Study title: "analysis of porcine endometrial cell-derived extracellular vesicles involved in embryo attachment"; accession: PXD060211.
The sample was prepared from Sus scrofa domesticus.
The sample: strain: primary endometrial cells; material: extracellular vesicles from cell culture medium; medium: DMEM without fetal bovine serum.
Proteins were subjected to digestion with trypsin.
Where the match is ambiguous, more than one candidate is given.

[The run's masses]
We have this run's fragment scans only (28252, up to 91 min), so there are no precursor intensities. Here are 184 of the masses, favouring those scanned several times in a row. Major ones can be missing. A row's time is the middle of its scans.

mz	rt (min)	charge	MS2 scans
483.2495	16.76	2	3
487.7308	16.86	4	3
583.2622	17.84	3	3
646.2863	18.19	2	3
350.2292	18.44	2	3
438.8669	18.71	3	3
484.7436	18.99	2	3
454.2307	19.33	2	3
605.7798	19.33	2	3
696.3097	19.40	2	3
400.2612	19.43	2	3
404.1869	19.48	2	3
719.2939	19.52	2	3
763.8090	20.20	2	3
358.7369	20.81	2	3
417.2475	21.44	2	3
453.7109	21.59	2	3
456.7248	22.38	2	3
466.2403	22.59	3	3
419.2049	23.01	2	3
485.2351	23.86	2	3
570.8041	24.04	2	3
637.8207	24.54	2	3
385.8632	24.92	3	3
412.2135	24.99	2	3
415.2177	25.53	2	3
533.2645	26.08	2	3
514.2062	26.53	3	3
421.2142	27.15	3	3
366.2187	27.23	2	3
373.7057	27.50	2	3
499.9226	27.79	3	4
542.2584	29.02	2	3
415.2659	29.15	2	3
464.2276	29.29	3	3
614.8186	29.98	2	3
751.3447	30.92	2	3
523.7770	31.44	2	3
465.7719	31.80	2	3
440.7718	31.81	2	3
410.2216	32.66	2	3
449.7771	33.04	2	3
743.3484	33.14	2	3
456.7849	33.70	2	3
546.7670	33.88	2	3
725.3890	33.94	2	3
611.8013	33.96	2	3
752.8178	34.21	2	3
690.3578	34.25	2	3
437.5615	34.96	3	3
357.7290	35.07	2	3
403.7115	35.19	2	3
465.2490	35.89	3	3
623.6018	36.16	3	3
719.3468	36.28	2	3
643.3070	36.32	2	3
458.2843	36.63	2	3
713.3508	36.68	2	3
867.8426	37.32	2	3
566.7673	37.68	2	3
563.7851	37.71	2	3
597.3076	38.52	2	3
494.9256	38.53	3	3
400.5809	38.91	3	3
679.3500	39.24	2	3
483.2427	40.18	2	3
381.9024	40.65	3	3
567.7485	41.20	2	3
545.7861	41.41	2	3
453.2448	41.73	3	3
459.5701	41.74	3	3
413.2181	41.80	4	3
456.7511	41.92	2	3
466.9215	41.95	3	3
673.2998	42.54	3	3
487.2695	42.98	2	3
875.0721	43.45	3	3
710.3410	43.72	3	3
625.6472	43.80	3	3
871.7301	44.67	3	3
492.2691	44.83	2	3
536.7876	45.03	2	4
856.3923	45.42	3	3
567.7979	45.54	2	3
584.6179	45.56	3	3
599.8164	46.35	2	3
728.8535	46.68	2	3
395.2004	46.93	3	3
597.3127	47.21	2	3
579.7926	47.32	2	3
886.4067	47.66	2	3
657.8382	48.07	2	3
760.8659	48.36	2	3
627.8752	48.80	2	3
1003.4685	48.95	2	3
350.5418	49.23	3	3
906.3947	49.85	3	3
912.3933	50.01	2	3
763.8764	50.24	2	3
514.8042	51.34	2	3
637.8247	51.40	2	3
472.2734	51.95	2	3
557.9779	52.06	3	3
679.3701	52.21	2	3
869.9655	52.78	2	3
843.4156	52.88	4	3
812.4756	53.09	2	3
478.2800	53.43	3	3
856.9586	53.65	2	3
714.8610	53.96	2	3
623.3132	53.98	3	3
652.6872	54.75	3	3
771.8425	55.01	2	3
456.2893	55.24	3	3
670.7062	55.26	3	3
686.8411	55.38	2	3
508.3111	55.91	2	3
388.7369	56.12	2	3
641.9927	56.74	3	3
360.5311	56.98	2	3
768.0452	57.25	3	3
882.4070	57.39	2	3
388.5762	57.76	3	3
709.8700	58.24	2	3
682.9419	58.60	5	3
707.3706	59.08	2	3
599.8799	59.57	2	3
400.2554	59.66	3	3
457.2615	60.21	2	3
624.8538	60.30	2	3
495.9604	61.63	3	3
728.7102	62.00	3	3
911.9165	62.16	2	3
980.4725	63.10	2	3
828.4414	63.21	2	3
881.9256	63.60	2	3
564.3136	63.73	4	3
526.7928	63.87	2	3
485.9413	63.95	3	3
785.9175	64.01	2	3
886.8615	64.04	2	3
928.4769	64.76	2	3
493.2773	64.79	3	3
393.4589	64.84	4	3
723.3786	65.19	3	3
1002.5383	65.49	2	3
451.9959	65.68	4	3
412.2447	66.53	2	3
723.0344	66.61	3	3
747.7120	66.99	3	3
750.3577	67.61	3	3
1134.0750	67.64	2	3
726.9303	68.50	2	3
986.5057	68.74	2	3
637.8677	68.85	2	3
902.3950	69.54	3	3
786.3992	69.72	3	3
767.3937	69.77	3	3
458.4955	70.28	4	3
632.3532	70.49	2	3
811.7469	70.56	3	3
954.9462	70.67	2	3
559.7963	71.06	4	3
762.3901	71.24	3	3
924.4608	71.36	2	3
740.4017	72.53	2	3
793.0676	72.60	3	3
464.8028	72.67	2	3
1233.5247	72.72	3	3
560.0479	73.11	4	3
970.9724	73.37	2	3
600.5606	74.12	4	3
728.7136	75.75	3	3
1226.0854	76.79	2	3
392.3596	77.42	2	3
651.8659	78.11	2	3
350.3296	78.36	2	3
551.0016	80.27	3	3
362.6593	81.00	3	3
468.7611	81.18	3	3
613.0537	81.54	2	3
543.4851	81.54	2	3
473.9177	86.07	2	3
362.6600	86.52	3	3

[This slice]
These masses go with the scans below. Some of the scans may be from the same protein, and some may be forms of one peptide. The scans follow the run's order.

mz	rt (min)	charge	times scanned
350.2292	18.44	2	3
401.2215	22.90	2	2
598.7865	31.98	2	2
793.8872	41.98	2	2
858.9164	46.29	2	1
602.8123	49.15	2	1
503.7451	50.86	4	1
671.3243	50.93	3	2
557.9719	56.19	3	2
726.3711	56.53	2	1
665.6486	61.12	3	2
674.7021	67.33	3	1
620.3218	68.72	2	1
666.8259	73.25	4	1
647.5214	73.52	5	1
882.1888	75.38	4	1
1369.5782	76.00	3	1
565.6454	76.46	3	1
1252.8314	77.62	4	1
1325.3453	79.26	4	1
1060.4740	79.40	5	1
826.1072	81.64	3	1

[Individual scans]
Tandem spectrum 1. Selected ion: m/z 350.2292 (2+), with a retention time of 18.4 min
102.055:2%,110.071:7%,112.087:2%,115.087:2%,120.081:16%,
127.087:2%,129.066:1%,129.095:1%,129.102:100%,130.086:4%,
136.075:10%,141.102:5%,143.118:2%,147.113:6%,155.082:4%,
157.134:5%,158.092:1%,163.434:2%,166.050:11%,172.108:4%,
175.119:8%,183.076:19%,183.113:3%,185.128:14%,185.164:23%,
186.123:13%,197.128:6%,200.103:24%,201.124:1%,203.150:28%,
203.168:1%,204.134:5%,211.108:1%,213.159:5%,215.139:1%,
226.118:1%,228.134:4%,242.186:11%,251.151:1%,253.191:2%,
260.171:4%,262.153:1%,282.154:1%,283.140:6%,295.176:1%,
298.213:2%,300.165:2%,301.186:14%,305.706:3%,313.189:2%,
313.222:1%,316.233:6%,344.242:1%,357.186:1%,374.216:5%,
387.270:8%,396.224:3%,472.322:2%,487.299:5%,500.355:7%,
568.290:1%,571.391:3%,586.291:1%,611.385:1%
Annotated peaks: 129.102 [y1-H2O], 130.086 [y1-NH3], 147.113 [y1], 183.113 [b2-NH3], 186.123 [y2-H2O], 204.134 [y2]
Likeliest peptide: KAKPAGK 80%
From: Uncharacterized protein C19orf57 homolog isoform X2 (A0A480JIF9), if the peptide is right

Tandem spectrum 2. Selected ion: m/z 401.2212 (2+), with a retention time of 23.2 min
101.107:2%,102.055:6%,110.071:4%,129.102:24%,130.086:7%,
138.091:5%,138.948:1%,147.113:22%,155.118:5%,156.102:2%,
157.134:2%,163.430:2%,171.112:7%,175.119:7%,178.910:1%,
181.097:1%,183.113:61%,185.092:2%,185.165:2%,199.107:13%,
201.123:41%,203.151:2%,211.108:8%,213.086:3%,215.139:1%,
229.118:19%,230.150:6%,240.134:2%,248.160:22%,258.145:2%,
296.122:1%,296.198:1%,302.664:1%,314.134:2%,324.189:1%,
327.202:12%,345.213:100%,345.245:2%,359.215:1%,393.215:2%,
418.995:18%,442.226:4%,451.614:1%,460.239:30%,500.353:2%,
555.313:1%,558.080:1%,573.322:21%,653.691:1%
Annotated peaks: 101.107 [K immonium], 102.055 [a1], 129.102 [y1-H2O], 130.086 [y1-NH3], 147.113 [y1], 171.112 [int. PT-CO], 181.097 [int. PT-H2O], 185.092 [int. DP-CO], 199.107 [int. PT], 201.123 [a2], 211.108 [b2-H2O], 213.086 [int. DP], 229.118 [b2], 230.150 [y2-H2O], 248.160 [y2], 296.122 [int. DPT-H2O], 314.134 [int. DPT], 324.189 [b3-H2O], 327.202 [y3-H2O], 345.213 [y3], 442.226 [y4-H2O], 460.239 [y4], 555.313 [y5-H2O], 573.322 [y5]
Likeliest peptide: EVIDPTK 99%
From: a variant or close relative of Alpha-2-HS-glycoprotein (AHSG, P29700)

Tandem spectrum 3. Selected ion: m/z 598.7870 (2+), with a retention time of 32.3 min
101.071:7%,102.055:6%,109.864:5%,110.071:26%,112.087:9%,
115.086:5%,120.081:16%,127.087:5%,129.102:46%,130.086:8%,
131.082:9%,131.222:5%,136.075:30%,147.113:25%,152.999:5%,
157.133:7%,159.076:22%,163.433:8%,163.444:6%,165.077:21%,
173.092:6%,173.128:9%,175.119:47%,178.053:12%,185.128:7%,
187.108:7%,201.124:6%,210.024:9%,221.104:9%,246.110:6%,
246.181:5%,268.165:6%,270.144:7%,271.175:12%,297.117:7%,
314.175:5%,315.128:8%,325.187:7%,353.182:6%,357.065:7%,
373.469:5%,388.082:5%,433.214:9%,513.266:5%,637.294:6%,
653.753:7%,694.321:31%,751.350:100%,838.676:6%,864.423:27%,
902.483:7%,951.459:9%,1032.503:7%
Annotated peaks: 112.087 [R-NH3 immonium], 120.081 [F immonium], 131.082 [a2], 159.076 [b2], 173.128 [int. SL-CO], 175.119 [y1], 201.124 [int. SL], 246.110 [b3], 315.128 [b4-H2O], 433.214 [y5], 637.294 [y7], 694.321 [y8], 751.350 [y9], 864.423 [y10], 951.459 [y11]
Likeliest peptide: SASSLGGGFGGGSR 99%
From: Keratin, type I cytoskeletal 9 (KRT9, P35527, Homo sapiens) (or a close relative), a common contaminant

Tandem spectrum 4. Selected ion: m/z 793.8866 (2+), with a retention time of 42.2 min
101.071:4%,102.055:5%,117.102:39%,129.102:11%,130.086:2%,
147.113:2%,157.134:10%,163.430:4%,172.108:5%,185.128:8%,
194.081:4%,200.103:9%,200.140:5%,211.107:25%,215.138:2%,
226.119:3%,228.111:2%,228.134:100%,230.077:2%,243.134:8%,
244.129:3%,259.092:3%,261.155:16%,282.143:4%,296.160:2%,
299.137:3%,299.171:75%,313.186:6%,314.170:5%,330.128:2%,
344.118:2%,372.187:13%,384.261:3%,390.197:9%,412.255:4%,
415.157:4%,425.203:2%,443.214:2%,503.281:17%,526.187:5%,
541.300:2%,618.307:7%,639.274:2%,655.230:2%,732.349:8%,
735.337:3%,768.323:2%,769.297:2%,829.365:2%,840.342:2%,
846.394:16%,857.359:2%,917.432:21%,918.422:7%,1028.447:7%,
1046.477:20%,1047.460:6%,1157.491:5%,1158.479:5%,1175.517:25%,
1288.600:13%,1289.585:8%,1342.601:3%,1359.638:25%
Annotated peaks: 101.071 [Q immonium], 102.055 [E immonium], 129.102 [y1-H2O], 130.086 [y1-NH3], 147.113 [y1], 157.134 [int. AL-CO], 172.108 [int. QA-CO], 185.128 [int. AL], 200.103 [int. QA], 200.140 [a2], 211.107 [b2-NH3], 215.138 [int. LE-CO], 228.134 [b2], 230.077 [int. ND], 243.134 [int. LE], 244.129 [y2-NH3], 259.092 [int. EE], 261.155 [y2], 282.143 [b3-NH3], 296.160 [int. ALE-H2O], 299.171 [b3], 313.186 [int. QAL], 314.170 [int. ALE], 330.128 [int. EEA], 344.118 [int. NND], 372.187 [y3-H2O], 384.261 [a4], 390.197 [y3], 412.255 [b4], 415.157 [int. ANND], 443.214 [int. ALEE], 503.281 [y4], 541.300 [b5], 618.307 [y5], 732.349 [y6], 829.365 [y7-NH3], 846.394 [y7], 917.432 [y8], 1046.477 [y9], 1158.479 [y10-NH3], 1175.517 [y10], 1288.600 [y11], 1342.601 [y12-NH3], 1359.638 [y12]
Likeliest peptide: VQALEEANNDLENK 99%
From: Keratin, type I cytoskeletal 9 (KRT9, P35527, Homo sapiens) (or a close relative), a common contaminant

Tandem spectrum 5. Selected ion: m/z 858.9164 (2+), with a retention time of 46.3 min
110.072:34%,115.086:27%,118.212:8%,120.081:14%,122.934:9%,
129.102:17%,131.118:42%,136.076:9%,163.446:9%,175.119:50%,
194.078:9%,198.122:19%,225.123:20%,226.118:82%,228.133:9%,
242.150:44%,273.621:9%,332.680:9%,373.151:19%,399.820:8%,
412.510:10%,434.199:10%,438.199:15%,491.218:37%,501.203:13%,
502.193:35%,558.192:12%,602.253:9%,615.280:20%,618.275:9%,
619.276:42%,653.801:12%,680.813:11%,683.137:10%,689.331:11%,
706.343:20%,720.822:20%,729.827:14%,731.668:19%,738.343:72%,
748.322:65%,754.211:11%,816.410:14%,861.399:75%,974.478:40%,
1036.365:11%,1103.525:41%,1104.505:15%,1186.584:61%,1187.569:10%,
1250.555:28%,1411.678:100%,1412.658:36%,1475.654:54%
Annotated peaks: 175.119 [y1], 198.122 [int. QP-CO], 225.123 [b2-NH3], 226.118 [int. QP], 242.150 [b2], 373.151 [int. PQM(+15.99)], 434.199 [y4], 491.218 [y5], 502.193 [int. PQM(+15.99)E], 602.253 [y6-NH3], 615.280 [int. PQM(+15.99)EL], 619.276 [y6], 680.813 [y12-H2O^2], 706.343 [y13-CH4SO^2], 729.827 [y13-NH3^2], 738.343 [y13^2], 748.322 [y7], 861.399 [y8], 974.478 [y9], 1103.525 [y10], 1250.555 [y11], 1411.678 [y13-CH4SO], 1475.654 [y13]
Likeliest peptide: IQPQM(+15.99)ELLEQGSGDR 99%
From: protein-ribulosamine 3-kinase (A0A8D0MWW2)

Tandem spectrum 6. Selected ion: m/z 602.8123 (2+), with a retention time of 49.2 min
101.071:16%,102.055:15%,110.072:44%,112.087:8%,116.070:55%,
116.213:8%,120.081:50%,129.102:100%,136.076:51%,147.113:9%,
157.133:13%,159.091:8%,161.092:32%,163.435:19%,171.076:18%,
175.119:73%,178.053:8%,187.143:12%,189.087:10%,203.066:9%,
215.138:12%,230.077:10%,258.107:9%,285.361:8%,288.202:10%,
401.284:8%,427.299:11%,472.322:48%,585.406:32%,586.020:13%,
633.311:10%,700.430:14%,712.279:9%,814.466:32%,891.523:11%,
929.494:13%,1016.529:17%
Annotated peaks: 112.087 [R-NH3 immonium], 161.092 [a2], 171.076 [b2-H2O], 175.119 [y1], 189.087 [b2], 258.107 [b3-H2O], 288.202 [y2], 401.284 [y3], 472.322 [y4], 585.406 [y5], 700.430 [y6], 814.466 [y7], 929.494 [y8], 1016.529 [y9]
Likeliest peptide: STSDNDIALLR 99%
From: Vitamin K-dependent protein C (PROC, Q9GLP2)

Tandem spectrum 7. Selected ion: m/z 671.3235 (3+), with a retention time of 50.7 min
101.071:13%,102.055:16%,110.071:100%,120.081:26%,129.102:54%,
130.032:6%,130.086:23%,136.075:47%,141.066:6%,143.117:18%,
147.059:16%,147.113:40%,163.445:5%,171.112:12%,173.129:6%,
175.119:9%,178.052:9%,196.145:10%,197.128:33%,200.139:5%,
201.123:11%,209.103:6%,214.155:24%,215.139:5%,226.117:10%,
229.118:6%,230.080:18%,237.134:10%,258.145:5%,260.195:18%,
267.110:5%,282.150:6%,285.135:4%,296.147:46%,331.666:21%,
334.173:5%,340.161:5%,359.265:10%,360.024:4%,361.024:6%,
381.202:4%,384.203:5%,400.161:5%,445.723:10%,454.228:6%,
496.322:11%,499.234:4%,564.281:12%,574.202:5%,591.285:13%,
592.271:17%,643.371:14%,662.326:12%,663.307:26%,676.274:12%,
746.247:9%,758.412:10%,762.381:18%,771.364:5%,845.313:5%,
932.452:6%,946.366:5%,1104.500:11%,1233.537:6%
Annotated peaks: 101.071 [a1], 102.055 [E immonium], 110.071 [H immonium], 120.081 [F immonium], 129.102 [y1-H2O], 130.086 [y1-NH3], 143.117 [int. AV-CO], 147.113 [y1], 171.112 [int. AV], 197.128 [int. LT-H2O], 201.123 [int. VE-CO], 209.103 [int. HA], 214.155 [a2], 215.139 [int. LT], 229.118 [int. VE], 237.134 [int. HV], 260.195 [y2], 285.135 [int. FH], 296.147 [b5-H2O^2], 331.666 [b6-H2O^2], 359.265 [y3], 381.202 [b7-H2O^2], 384.203 [int. FHV], 400.161 [int. DFH], 445.723 [b8-H2O^2], 454.228 [b4-H2O], 496.322 [y4], 574.202 [int. C[+71.0371]DFH], 591.285 [b5-H2O], 592.271 [b5-NH3], 662.326 [b6-H2O], 663.307 [b6-NH3], 676.274 [b12-H2O^2], 758.412 [y6], 762.381 [b7-NH3], 932.452 [y7], 1104.500 [y9], 1233.537 [y10]
Likeliest peptide: QLTEHAVEGDC[+71.0371]DFHVLK 90%
From: Alpha-2-HS-glycoprotein (AHSG, P29700)

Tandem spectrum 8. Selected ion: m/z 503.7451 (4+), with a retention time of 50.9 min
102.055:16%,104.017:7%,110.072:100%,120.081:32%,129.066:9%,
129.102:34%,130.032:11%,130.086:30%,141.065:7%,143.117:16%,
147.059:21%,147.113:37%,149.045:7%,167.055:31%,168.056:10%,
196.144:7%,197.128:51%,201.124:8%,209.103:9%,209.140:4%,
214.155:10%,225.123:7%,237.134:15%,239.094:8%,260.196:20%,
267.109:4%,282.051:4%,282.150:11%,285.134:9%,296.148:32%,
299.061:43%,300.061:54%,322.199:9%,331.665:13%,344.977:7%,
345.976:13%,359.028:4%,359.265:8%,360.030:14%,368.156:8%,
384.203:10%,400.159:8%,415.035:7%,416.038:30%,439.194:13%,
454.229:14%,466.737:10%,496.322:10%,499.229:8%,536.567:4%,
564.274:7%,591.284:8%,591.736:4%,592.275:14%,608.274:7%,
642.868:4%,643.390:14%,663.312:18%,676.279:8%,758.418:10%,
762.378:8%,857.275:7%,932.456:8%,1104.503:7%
The same neutral mass as scan 7, at another charge and at about the same time. Shared peaks include that scan's y1, y2, y3, y4, y6, y7 and y9.
Annotated peaks: 102.055 [E immonium], 110.072 [H immonium], 120.081 [F immonium], 129.102 [y1-H2O], 130.086 [y1-NH3], 147.113 [y1], 209.103 [int. HA], 209.140 [int. HV-CO], 214.155 [a2], 225.123 [b2-NH3], 237.134 [int. HV], 260.196 [y2], 267.109 [int. EH], 285.134 [int. FH], 296.148 [b5-H2O^2], 322.199 [y5^2], 331.665 [b6-H2O^2], 359.265 [y3], 368.156 [int. TEH], 384.203 [int. FHV], 400.159 [int. DFH], 439.194 [int. TEHA], 454.229 [b4-H2O], 466.737 [y7^2], 496.322 [y4], 499.229 [int. DFHV], 591.284 [b5-H2O], 592.275 [b5-NH3], 608.274 [y10-H2O^2], 643.390 [y5], 663.312 [b6-NH3], 676.279 [b12-H2O^2], 758.418 [y6], 762.378 [b7-NH3], 932.456 [y7], 1104.503 [y9]
Likeliest peptide: QLTEHAVEGDC[+71.0371]DFHVLK 90%
From: Alpha-2-HS-glycoprotein (AHSG, P29700)

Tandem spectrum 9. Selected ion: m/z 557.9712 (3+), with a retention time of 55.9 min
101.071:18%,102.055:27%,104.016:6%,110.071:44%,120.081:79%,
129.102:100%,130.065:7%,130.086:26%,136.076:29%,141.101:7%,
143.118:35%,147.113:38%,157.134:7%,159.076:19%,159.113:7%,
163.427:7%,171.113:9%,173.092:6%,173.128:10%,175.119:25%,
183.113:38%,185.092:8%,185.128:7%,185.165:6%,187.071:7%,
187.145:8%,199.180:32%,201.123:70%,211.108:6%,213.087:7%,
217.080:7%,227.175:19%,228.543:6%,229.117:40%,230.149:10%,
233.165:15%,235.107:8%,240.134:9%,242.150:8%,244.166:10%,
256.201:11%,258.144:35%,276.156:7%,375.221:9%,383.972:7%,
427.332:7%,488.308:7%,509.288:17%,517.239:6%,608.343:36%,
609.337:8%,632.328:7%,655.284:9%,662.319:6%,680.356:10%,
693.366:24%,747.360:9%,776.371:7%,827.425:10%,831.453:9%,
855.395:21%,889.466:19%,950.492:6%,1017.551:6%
Annotated peaks: 102.055 [a1], 129.102 [y1-H2O], 130.086 [y1-NH3], 147.113 [y1], 201.123 [a2], 211.108 [b2-H2O], 229.117 [b2], 258.144 [y2-H2O], 276.156 [y2], 375.221 [y3], 488.308 [y4], 509.288 [y8^2], 608.343 [y10^2], 889.466 [y7]
Likeliest peptide: EVIDPTKC[+71.0371]NLLVEK 90%
From: a variant or close relative of Alpha-2-HS-glycoprotein (AHSG, P29700)

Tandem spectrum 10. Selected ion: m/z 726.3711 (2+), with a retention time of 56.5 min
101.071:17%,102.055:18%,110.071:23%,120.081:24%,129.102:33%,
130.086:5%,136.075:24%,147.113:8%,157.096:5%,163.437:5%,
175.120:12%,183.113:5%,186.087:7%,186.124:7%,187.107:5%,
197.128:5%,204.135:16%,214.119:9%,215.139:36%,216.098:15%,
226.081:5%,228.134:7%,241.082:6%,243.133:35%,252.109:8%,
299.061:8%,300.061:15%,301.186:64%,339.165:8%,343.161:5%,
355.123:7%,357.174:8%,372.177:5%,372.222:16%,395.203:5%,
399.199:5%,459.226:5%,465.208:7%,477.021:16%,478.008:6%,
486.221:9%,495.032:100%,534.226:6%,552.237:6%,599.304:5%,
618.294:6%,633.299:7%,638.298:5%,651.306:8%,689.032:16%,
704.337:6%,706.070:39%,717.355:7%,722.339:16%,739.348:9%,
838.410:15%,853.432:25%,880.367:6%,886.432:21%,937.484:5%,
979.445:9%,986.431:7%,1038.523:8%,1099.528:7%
Annotated peaks: 101.071 [Q immonium], 102.055 [E immonium], 129.102 [a2], 136.075 [Y immonium], 157.096 [b2], 175.120 [y1], 395.203 [y3], 638.298 [y5], 717.355 [precursor-H2O^2], 722.339 [y6-NH3], 739.348 [y6], 838.410 [y7], 853.432 [b9-H2O], 937.484 [y8], 1038.523 [y9]
Likeliest peptide: VGQETVVTGWGYR 99%
From: Vitamin K-dependent protein C (PROC, Q9GLP2)

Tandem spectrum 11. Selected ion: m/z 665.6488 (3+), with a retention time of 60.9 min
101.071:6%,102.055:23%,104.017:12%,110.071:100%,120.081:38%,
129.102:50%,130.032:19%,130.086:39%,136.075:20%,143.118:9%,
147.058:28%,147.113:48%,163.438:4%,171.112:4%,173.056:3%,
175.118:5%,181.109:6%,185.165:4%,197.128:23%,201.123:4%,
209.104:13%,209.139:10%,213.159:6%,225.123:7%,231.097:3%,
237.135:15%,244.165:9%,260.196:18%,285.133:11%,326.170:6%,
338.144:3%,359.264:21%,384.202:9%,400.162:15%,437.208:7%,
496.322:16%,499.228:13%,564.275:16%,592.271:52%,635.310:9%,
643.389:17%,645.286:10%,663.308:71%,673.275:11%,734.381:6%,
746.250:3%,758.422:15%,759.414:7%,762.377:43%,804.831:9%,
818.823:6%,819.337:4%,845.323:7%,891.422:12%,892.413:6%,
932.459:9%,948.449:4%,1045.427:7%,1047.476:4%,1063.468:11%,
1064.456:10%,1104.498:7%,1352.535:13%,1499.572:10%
Against scan 7, the neutral mass is about 17.02 Da lighter. Recurring here: that scan's y1, y2, y3, y4, y6, y7 and y9.
Annotated peaks: 101.071 [Q immonium], 102.055 [E immonium], 110.071 [H immonium], 120.081 [F immonium], 129.102 [y1-H2O], 130.086 [y1-NH3], 143.118 [int. AV-CO], 147.113 [y1], 171.112 [int. AV], 173.056 [int. GD], 181.109 [int. HA-CO], 185.165 [int. VL-CO], 197.128 [a2], 209.104 [int. HA], 209.139 [int. HV-CO], 213.159 [int. VL], 225.123 [b2], 231.097 [int. TE], 237.135 [int. HV], 260.196 [y2], 285.133 [int. FH], 326.170 [b3], 338.144 [int. EHA], 359.264 [y3], 384.202 [int. FHV], 400.162 [int. DFH], 437.208 [b4-H2O], 496.322 [y4], 499.228 [int. DFHV], 564.275 [a5], 592.271 [b5], 635.310 [a6], 643.389 [y5], 663.308 [b6], 734.381 [a7], 758.422 [y6], 762.377 [b7], 891.422 [b8], 932.459 [y7], 948.449 [b9], 1047.476 [y8], 1063.468 [b10], 1104.498 [y9], 1352.535 [b12]
Likeliest peptide: [-17.0265]-QLTEHAVEGDC[+71.0371]DFHVLK 90%
From: Alpha-2-HS-glycoprotein (AHSG, P29700)

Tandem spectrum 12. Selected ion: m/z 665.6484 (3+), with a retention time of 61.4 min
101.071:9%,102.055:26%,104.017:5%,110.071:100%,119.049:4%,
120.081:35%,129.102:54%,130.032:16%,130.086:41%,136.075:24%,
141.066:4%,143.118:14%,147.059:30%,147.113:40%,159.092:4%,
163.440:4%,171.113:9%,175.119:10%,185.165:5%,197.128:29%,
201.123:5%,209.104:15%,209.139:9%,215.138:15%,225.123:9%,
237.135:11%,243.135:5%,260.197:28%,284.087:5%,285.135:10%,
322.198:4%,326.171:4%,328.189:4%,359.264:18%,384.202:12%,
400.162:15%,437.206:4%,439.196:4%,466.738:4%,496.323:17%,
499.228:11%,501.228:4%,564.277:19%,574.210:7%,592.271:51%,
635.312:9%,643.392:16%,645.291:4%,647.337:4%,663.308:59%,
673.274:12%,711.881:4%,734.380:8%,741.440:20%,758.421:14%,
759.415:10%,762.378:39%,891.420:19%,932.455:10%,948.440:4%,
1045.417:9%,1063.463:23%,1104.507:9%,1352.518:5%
Same precursor as scan 11. Shared peaks include scan 11's y1, y2, y3, y4, y5, y6, y7 and y9.
Annotated peaks: 101.071 [Q immonium], 102.055 [E immonium], 110.071 [H immonium], 120.081 [F immonium], 129.102 [y1-H2O], 130.086 [y1-NH3], 143.118 [int. AV-CO], 147.113 [y1], 171.113 [int. AV], 197.128 [a2], 209.104 [int. HA], 209.139 [int. HV-CO], 215.138 [int. LT], 225.123 [b2], 237.135 [int. HV], 260.197 [y2], 285.135 [int. FH], 322.198 [y5^2], 326.171 [b3], 359.264 [y3], 384.202 [int. FHV], 400.162 [int. DFH], 437.206 [b4-H2O], 439.196 [int. TEHA], 466.738 [y7^2], 496.323 [y4], 499.228 [int. DFHV], 564.277 [a5], 574.210 [int. C[+71.0371]DFH], 592.271 [b5], 635.312 [a6], 643.392 [y5], 645.291 [b6-H2O], 663.308 [b6], 734.380 [a7], 758.421 [y6], 762.378 [b7], 891.420 [b8], 932.455 [y7], 948.440 [b9], 1063.463 [b10], 1104.507 [y9]
Likeliest peptide: [-17.0265]-QLTEHAVEGDC[+71.0371]DFHVLK 90%
From: Alpha-2-HS-glycoprotein (AHSG, P29700)

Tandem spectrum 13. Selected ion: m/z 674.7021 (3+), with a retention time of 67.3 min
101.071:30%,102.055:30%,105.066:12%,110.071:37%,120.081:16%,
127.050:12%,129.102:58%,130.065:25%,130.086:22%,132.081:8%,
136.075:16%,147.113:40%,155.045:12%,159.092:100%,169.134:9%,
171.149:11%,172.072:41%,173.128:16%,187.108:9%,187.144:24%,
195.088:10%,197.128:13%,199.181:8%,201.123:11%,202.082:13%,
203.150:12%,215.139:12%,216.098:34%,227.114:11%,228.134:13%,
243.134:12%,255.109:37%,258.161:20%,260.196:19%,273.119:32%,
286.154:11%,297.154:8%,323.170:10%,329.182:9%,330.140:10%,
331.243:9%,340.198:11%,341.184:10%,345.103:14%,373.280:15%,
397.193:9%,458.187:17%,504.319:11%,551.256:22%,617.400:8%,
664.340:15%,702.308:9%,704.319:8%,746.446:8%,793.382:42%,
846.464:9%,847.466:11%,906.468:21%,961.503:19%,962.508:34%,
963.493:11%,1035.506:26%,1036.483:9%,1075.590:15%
Annotated peaks: 101.071 [Q immonium], 102.055 [E immonium], 110.071 [H immonium], 129.102 [y1-H2O], 130.086 [y1-NH3], 147.113 [y1], 195.088 [b2], 201.123 [y3-NH3^2], 329.182 [int. LQS], 397.193 [b7^2], 551.256 [b5], 664.340 [b6], 746.446 [y6], 793.382 [b7], 906.468 [b8], 1035.506 [b9]
Likeliest peptide: HGVQELEIELQSQLSK(+56.03)K 75%
From: Keratin, type I cytoskeletal 9 (KRT9, P35527, Homo sapiens) (or a close relative), a common contaminant, if the peptide is right

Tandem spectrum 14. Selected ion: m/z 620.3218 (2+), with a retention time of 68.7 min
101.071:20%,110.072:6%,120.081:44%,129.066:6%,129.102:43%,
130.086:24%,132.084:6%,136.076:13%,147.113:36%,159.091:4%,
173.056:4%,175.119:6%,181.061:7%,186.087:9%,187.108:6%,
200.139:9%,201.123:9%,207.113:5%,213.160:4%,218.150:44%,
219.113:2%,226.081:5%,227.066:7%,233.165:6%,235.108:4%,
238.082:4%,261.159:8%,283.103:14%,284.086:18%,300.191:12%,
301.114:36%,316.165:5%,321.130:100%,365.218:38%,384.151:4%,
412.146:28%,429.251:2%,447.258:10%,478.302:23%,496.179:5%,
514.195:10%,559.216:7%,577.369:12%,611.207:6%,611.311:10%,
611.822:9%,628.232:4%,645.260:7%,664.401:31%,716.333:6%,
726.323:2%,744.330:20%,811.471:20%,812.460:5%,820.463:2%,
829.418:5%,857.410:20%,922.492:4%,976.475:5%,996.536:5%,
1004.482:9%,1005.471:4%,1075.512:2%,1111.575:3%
Annotated peaks: 101.071 [a1], 120.081 [F immonium], 129.102 [y1-H2O], 130.086 [y1-NH3], 147.113 [y1], 173.056 [int. DG], 186.087 [int. GQ], 187.108 [int. SV], 200.139 [y2-H2O], 201.123 [y2-NH3], 207.113 [int. FS-CO], 213.160 [int. VL], 218.150 [y2], 219.113 [int. FA], 226.081 [b2-H2O], 227.066 [b2-NH3], 233.165 [int. LF-CO], 235.108 [int. FS], 261.159 [int. LF], 283.103 [b3-H2O], 284.086 [b3-NH3], 300.191 [int. SVL], 301.114 [b3], 365.218 [y3], 412.146 [b4-NH3], 447.258 [int. FSVL], 478.302 [y4], 559.216 [b5-NH3], 577.369 [y5], 611.311 [precursor-H2O^2], 645.260 [b6-H2O], 664.401 [y6], 744.330 [b7-H2O], 811.471 [y7], 857.410 [b8-H2O], 1004.482 [b9-H2O], 1005.471 [b9-NH3], 1075.512 [b10-H2O], 1111.575 [y10]
Likeliest peptide: QDGQFSVLFAK 99%
From: Alpha-2-HS-glycoprotein (AHSG, P29700)

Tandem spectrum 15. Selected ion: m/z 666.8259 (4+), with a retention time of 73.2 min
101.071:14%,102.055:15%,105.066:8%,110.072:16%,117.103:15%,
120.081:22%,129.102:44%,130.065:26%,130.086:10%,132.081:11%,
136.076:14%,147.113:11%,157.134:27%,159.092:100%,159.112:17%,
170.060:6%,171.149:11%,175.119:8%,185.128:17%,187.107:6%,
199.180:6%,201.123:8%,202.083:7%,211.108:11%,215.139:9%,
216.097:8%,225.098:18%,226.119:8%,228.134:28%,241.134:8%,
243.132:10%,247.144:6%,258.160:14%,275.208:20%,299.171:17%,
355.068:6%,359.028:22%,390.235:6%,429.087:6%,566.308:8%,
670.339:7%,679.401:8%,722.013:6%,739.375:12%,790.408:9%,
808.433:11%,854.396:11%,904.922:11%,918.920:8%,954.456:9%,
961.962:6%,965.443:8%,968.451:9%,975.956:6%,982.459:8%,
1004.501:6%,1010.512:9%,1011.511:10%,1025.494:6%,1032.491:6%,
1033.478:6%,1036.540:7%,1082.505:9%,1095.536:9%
Annotated peaks: 101.071 [Q immonium], 102.055 [E immonium], 129.102 [y1-H2O], 130.086 [y1-NH3], 136.076 [Y immonium], 147.113 [y1], 159.092 [W immonium], 187.107 [y3-NH3^2], 211.108 [b2-NH3], 228.134 [b2], 275.208 [y2], 299.171 [b3], 390.235 [y3], 670.339 [b6], 739.375 [y5], 790.408 [y12^2], 854.396 [y6], 954.456 [b17-NH3^2], 961.962 [y15^2], 965.443 [y7-NH3], 982.459 [y7], 1095.536 [y8]
Likeliest peptide: VQALEEANNDLENKIQDWYDKK at M+1 30%; or VQALEEAN(+0.98)NDLENKIQDWYDKK 30%; or VQALEEANN(+0.98)DLENKIQDWYDKK 25%
From: Keratin, type I cytoskeletal 9 (KRT9, P35527, Homo sapiens) (or a close relative), a common contaminant

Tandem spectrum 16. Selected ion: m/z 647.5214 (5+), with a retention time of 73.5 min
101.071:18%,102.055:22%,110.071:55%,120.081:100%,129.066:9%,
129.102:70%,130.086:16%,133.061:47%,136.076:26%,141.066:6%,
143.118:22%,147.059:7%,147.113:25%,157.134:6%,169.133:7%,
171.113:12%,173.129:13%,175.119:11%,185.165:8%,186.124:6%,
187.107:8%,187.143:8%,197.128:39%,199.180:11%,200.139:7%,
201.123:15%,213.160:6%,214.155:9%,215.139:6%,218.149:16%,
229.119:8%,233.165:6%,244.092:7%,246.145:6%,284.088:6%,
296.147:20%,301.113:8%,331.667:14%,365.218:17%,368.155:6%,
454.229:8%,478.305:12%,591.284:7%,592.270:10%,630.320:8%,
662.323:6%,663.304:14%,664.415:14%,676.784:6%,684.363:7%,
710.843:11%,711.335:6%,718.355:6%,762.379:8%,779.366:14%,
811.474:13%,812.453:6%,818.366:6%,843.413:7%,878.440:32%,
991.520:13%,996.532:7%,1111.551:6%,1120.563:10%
Annotated peaks: 101.071 [a1], 102.055 [E immonium], 110.071 [H immonium], 120.081 [F immonium], 129.102 [y1-H2O], 130.086 [y1-NH3], 143.118 [int. AV-CO], 147.113 [y1], 171.113 [int. AV], 185.165 [int. VL-CO], 187.107 [int. SV], 187.143 [int. LT-CO], 197.128 [int. LT-H2O], 200.139 [y2-H2O], 201.123 [y2-NH3], 213.160 [int. VL], 214.155 [a2], 215.139 [int. LT], 218.149 [y2], 229.119 [int. VE], 244.092 [int. QD], 296.147 [b5-H2O^2], 301.113 [int. QDG], 331.667 [b6-H2O^2], 365.218 [y3], 368.155 [int. TEH], 454.229 [b4-H2O], 478.305 [y4], 591.284 [b5-H2O], 592.270 [b5-NH3], 662.323 [b6-H2O], 663.304 [b6-NH3], 664.415 [y6], 676.784 [b12-NH3^2], 684.363 [y12^2], 718.355 [y18^3], 762.379 [b7-NH3], 811.474 [y7], 996.532 [y9]
Likeliest peptide: QLTEHAVEGDC[+71.0371]DFHVLKQDGQFSVLFAK at M+1 90%
From: Alpha-2-HS-glycoprotein (AHSG, P29700)

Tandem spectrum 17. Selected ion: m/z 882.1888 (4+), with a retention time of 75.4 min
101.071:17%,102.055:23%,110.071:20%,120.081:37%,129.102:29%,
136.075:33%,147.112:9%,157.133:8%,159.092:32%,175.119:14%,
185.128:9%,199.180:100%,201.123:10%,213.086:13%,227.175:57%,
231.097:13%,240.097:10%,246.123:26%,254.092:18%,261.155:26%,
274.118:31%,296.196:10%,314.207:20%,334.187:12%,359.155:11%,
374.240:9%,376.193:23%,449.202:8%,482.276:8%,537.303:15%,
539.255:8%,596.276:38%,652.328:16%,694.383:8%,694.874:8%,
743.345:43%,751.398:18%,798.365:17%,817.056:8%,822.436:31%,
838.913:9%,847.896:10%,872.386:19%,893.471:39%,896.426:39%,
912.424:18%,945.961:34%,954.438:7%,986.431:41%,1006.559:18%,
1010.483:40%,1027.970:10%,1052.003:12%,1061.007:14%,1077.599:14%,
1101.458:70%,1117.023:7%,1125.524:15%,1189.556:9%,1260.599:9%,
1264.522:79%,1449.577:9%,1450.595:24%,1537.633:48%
Annotated peaks: 101.071 [Q immonium], 102.055 [E immonium], 110.071 [H immonium], 129.102 [y1-H2O], 136.075 [Y immonium], 147.112 [y1], 261.155 [y2], 334.187 [b3], 359.155 [int. TEQ], 374.240 [y3], 449.202 [int. AVDY], 537.303 [y4], 652.328 [y5], 694.383 [b13^2], 751.398 [y6], 817.056 [b22^3], 822.436 [y7], 838.913 [b15^2], 893.471 [y8], 896.426 [b16^2], 945.961 [b17^2], 1006.559 [y9], 1010.483 [b18^2], 1052.003 [b19-H2O^2], 1061.007 [b19^2], 1077.599 [y10], 1117.023 [b20-NH3^2], 1125.524 [b20^2], 1189.556 [b21^2], 1260.599 [b23^2]
Likeliest peptide: VPHGPILGYREPAC[+71.0371]DDVETEQAALAAVDYINK 90%
From: Alpha-2-HS-glycoprotein (AHSG, P29700)

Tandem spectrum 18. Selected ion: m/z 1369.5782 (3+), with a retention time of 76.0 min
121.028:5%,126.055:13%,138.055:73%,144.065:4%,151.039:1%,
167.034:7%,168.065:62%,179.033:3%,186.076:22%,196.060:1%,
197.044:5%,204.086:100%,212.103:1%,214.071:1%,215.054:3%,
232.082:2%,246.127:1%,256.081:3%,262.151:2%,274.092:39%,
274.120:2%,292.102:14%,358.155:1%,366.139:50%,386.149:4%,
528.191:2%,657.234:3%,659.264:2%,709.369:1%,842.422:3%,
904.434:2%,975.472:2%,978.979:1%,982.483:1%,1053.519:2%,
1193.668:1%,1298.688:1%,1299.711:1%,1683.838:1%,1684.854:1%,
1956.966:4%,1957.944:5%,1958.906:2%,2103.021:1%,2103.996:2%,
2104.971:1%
Annotated peaks: 138.055 [HexNAc fragment], 144.065 [HexNAc fragment], 168.065 [HexNAc-2H2O], 186.076 [HexNAc-H2O], 204.086 [HexNAc], 212.103 [int. PN], 246.127 [a2], 262.151 [y2], 274.092 [NeuAc-H2O], 274.120 [b2], 292.102 [NeuAc], 366.139 [HexHexNAc], 386.149 [int. C[+71.0371]PN], 528.191 [Hex2HexNAc], 657.234 [HexHexNAcNeuAc], 659.264 [b5], 709.369 [int. PNC[+71.0371]PLL], 978.979 [Y1^2], 982.483 [b8], 1053.519 [b9], 2103.021 [Y1+Fuc]
Likeliest peptide: VC[+71.0371]PNC[+71.0371]PLLAPLN[+2350.8304]DSR at M+2 90%
From: Alpha-2-HS-glycoprotein (AHSG, P29700)

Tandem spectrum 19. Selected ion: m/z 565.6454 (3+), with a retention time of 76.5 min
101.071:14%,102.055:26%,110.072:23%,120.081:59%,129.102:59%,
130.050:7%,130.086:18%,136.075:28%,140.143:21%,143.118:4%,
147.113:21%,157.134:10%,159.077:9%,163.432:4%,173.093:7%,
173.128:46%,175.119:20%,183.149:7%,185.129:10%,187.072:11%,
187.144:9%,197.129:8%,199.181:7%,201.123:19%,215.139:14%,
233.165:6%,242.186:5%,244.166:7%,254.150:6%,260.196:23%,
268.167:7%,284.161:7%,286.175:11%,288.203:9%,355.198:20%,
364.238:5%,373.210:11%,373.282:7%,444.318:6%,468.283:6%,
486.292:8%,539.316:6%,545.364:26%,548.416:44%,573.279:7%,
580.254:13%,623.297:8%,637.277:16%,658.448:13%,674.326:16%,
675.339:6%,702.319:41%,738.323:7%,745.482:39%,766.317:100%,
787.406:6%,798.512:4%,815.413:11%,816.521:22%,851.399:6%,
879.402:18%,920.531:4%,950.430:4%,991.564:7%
Annotated peaks: 102.055 [E immonium], 120.081 [F immonium], 129.102 [y1-H2O], 130.086 [y1-NH3], 147.113 [y1], 187.144 [y3^2], 242.186 [y2-H2O], 260.196 [y2], 268.167 [int. LTA-H2O], 286.175 [int. LTA], 364.238 [y7-H2O^2], 373.210 [int. ASLT], 373.282 [y3], 444.318 [y4], 545.364 [y5], 573.279 [b5-CH4SO], 580.254 [b4], 637.277 [b5], 658.448 [y6], 702.319 [b6-CH4SO], 738.323 [a6], 745.482 [y7], 766.317 [b6], 798.512 [y8-H2O], 816.521 [y8], 879.402 [b7], 950.430 [b8]
Likeliest peptide: RM(+15.99)FEGELASLTAILK 99%
From: protein-ribulosamine 3-kinase (A0A8D0MWW2)

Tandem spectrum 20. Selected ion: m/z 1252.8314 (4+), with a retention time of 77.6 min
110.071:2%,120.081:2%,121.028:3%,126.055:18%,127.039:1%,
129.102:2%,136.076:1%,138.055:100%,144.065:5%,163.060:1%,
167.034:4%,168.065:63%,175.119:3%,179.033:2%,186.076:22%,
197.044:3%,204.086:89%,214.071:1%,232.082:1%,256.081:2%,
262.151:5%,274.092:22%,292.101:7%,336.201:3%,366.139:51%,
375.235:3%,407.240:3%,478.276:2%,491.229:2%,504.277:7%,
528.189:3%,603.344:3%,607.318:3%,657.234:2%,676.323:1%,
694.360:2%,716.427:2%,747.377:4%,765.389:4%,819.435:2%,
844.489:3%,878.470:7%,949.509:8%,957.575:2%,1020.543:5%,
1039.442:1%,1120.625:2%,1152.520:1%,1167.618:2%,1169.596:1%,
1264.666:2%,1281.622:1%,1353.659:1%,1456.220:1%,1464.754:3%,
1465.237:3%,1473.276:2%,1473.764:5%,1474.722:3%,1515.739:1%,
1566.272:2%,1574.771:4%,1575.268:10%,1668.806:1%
Annotated peaks: none
Likeliest peptide: unidentified

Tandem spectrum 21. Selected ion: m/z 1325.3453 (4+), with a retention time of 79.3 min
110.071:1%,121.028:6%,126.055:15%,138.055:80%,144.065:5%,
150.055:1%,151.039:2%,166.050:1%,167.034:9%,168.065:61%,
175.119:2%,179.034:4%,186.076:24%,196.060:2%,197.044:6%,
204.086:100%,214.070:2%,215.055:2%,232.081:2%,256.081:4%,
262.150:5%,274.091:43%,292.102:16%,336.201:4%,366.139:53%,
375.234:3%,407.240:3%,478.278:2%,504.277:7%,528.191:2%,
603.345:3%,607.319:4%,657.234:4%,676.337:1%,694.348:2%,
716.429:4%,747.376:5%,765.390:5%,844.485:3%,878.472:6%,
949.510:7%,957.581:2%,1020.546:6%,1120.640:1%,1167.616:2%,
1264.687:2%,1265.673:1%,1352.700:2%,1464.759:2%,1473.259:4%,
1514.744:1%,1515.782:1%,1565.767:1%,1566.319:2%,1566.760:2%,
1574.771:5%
Annotated peaks: none
Likeliest peptide: none found

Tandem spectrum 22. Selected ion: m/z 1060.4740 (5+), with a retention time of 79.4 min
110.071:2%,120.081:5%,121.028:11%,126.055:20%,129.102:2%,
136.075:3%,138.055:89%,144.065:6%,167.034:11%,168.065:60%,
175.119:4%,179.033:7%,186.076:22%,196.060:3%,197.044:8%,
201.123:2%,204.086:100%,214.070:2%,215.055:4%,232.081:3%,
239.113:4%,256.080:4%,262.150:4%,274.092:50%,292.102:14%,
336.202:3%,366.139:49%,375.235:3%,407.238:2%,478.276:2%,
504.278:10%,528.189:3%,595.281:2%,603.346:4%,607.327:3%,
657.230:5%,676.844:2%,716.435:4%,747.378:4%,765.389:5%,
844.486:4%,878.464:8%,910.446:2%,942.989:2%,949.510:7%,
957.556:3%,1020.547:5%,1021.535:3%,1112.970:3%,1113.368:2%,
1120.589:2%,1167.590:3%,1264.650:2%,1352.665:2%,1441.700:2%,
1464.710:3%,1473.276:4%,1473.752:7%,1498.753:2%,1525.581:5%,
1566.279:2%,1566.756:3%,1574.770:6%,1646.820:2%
Annotated peaks: none
Likeliest peptide: unidentified

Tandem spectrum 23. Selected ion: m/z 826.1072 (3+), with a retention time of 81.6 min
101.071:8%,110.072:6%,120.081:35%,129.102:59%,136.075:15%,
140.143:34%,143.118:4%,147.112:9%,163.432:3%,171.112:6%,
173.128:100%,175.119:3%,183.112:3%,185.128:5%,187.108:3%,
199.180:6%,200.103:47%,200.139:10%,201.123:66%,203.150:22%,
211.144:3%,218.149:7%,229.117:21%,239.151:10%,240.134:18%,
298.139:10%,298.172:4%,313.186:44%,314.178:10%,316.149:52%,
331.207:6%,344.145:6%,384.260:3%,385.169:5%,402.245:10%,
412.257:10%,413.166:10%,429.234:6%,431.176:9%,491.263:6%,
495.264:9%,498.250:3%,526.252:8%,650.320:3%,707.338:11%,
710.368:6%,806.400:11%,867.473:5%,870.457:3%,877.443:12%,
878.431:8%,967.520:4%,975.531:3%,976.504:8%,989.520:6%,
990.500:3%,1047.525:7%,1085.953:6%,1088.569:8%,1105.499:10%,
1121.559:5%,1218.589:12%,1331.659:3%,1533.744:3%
Annotated peaks: 101.071 [Q immonium], 120.081 [F immonium], 129.102 [y1-H2O], 147.112 [y1], 200.103 [b2], 200.139 [y2-H2O], 201.123 [y2-NH3], 218.149 [y2], 298.139 [int. SVE-H2O], 313.186 [b3], 316.149 [int. SVE], 384.260 [a4], 412.257 [b4], 491.263 [y4], 707.338 [y6], 806.400 [y7], 877.443 [y8], 976.504 [y9]
Likeliest peptide: AQLVPLSASVSVEFAVAVTDC[+71.0371]VAK at M+1 90%
From: Alpha-2-HS-glycoprotein (AHSG, P29700)

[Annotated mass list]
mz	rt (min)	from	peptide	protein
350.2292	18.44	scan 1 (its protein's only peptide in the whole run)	KAKPAGK (uncertain)	Uncharacterized protein C19orf57 homolog isoform X2 (A0A480JIF9), if the peptide is right (rests on one peptide)
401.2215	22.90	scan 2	EVIDPTK	a variant or close relative of AHSG
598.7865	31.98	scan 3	SASSLGGGFGGGSR	KRT9 of Homo sapiens (or a close relative), a contaminant
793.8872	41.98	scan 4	VQALEEANNDLENK	KRT9 of Homo sapiens (or a close relative), a contaminant
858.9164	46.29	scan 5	IQPQM(+15.99)ELLEQGSGDR	protein-ribulosamine 3-kinase (A0A8D0MWW2)
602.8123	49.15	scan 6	STSDNDIALLR	PROC
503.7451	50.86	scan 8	QLTEHAVEGDC[+71.0371]DFHVLK	AHSG
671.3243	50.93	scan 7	QLTEHAVEGDC[+71.0371]DFHVLK	AHSG
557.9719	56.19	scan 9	EVIDPTKC[+71.0371]NLLVEK	a variant or close relative of AHSG
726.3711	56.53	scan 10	VGQETVVTGWGYR	PROC
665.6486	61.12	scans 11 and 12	[-17.0265]-QLTEHAVEGDC[+71.0371]DFHVLK	AHSG
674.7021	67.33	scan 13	HGVQELEIELQSQLSK(+56.03)K (uncertain)	KRT9 of Homo sapiens (or a close relative), a contaminant, if the peptide is right
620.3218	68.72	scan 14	QDGQFSVLFAK	AHSG
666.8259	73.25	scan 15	VQALEEANNDLENKIQDWYDKK at M+1 (modification uncertain)	KRT9 of Homo sapiens (or a close relative), a contaminant
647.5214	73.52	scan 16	QLTEHAVEGDC[+71.0371]DFHVLKQDGQFSVLFAK at M+1	AHSG
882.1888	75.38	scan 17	VPHGPILGYREPAC[+71.0371]DDVETEQAALAAVDYINK	AHSG
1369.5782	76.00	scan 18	VC[+71.0371]PNC[+71.0371]PLLAPLN[+2350.8304]DSR at M+2	AHSG
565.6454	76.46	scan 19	RM(+15.99)FEGELASLTAILK	protein-ribulosamine 3-kinase (A0A8D0MWW2)
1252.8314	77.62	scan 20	unknown	-
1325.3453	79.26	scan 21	unknown	-
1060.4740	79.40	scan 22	unknown	-
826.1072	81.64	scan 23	AQLVPLSASVSVEFAVAVTDC[+71.0371]VAK at M+1	AHSG

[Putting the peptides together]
- Scans 2, 7, 8, 9, 11, 12, 14, 16, 17, 18 and 23: 8 peptides of Alpha-2-HS-glycoprotein (AHSG, P29700) or of its close relatives.
- Scans 3, 4 and 15: 3 peptides of Keratin, type I cytoskeletal 9 (KRT9, P35527, Homo sapiens), a common contaminant. These scans cover residues 82-95 and 171-192 of its 623 residues. Scan 13 may belong here too.
- Scans 5 and 19: 2 peptides of protein-ribulosamine 3-kinase (A0A8D0MWW2). These scans cover residues 123-137 and 246-260 of its 382 residues.
- Scans 6 and 10: 2 peptides of Vitamin K-dependent protein C (PROC, Q9GLP2). These scans cover residues 296-306 and 335-347 of its 459 residues.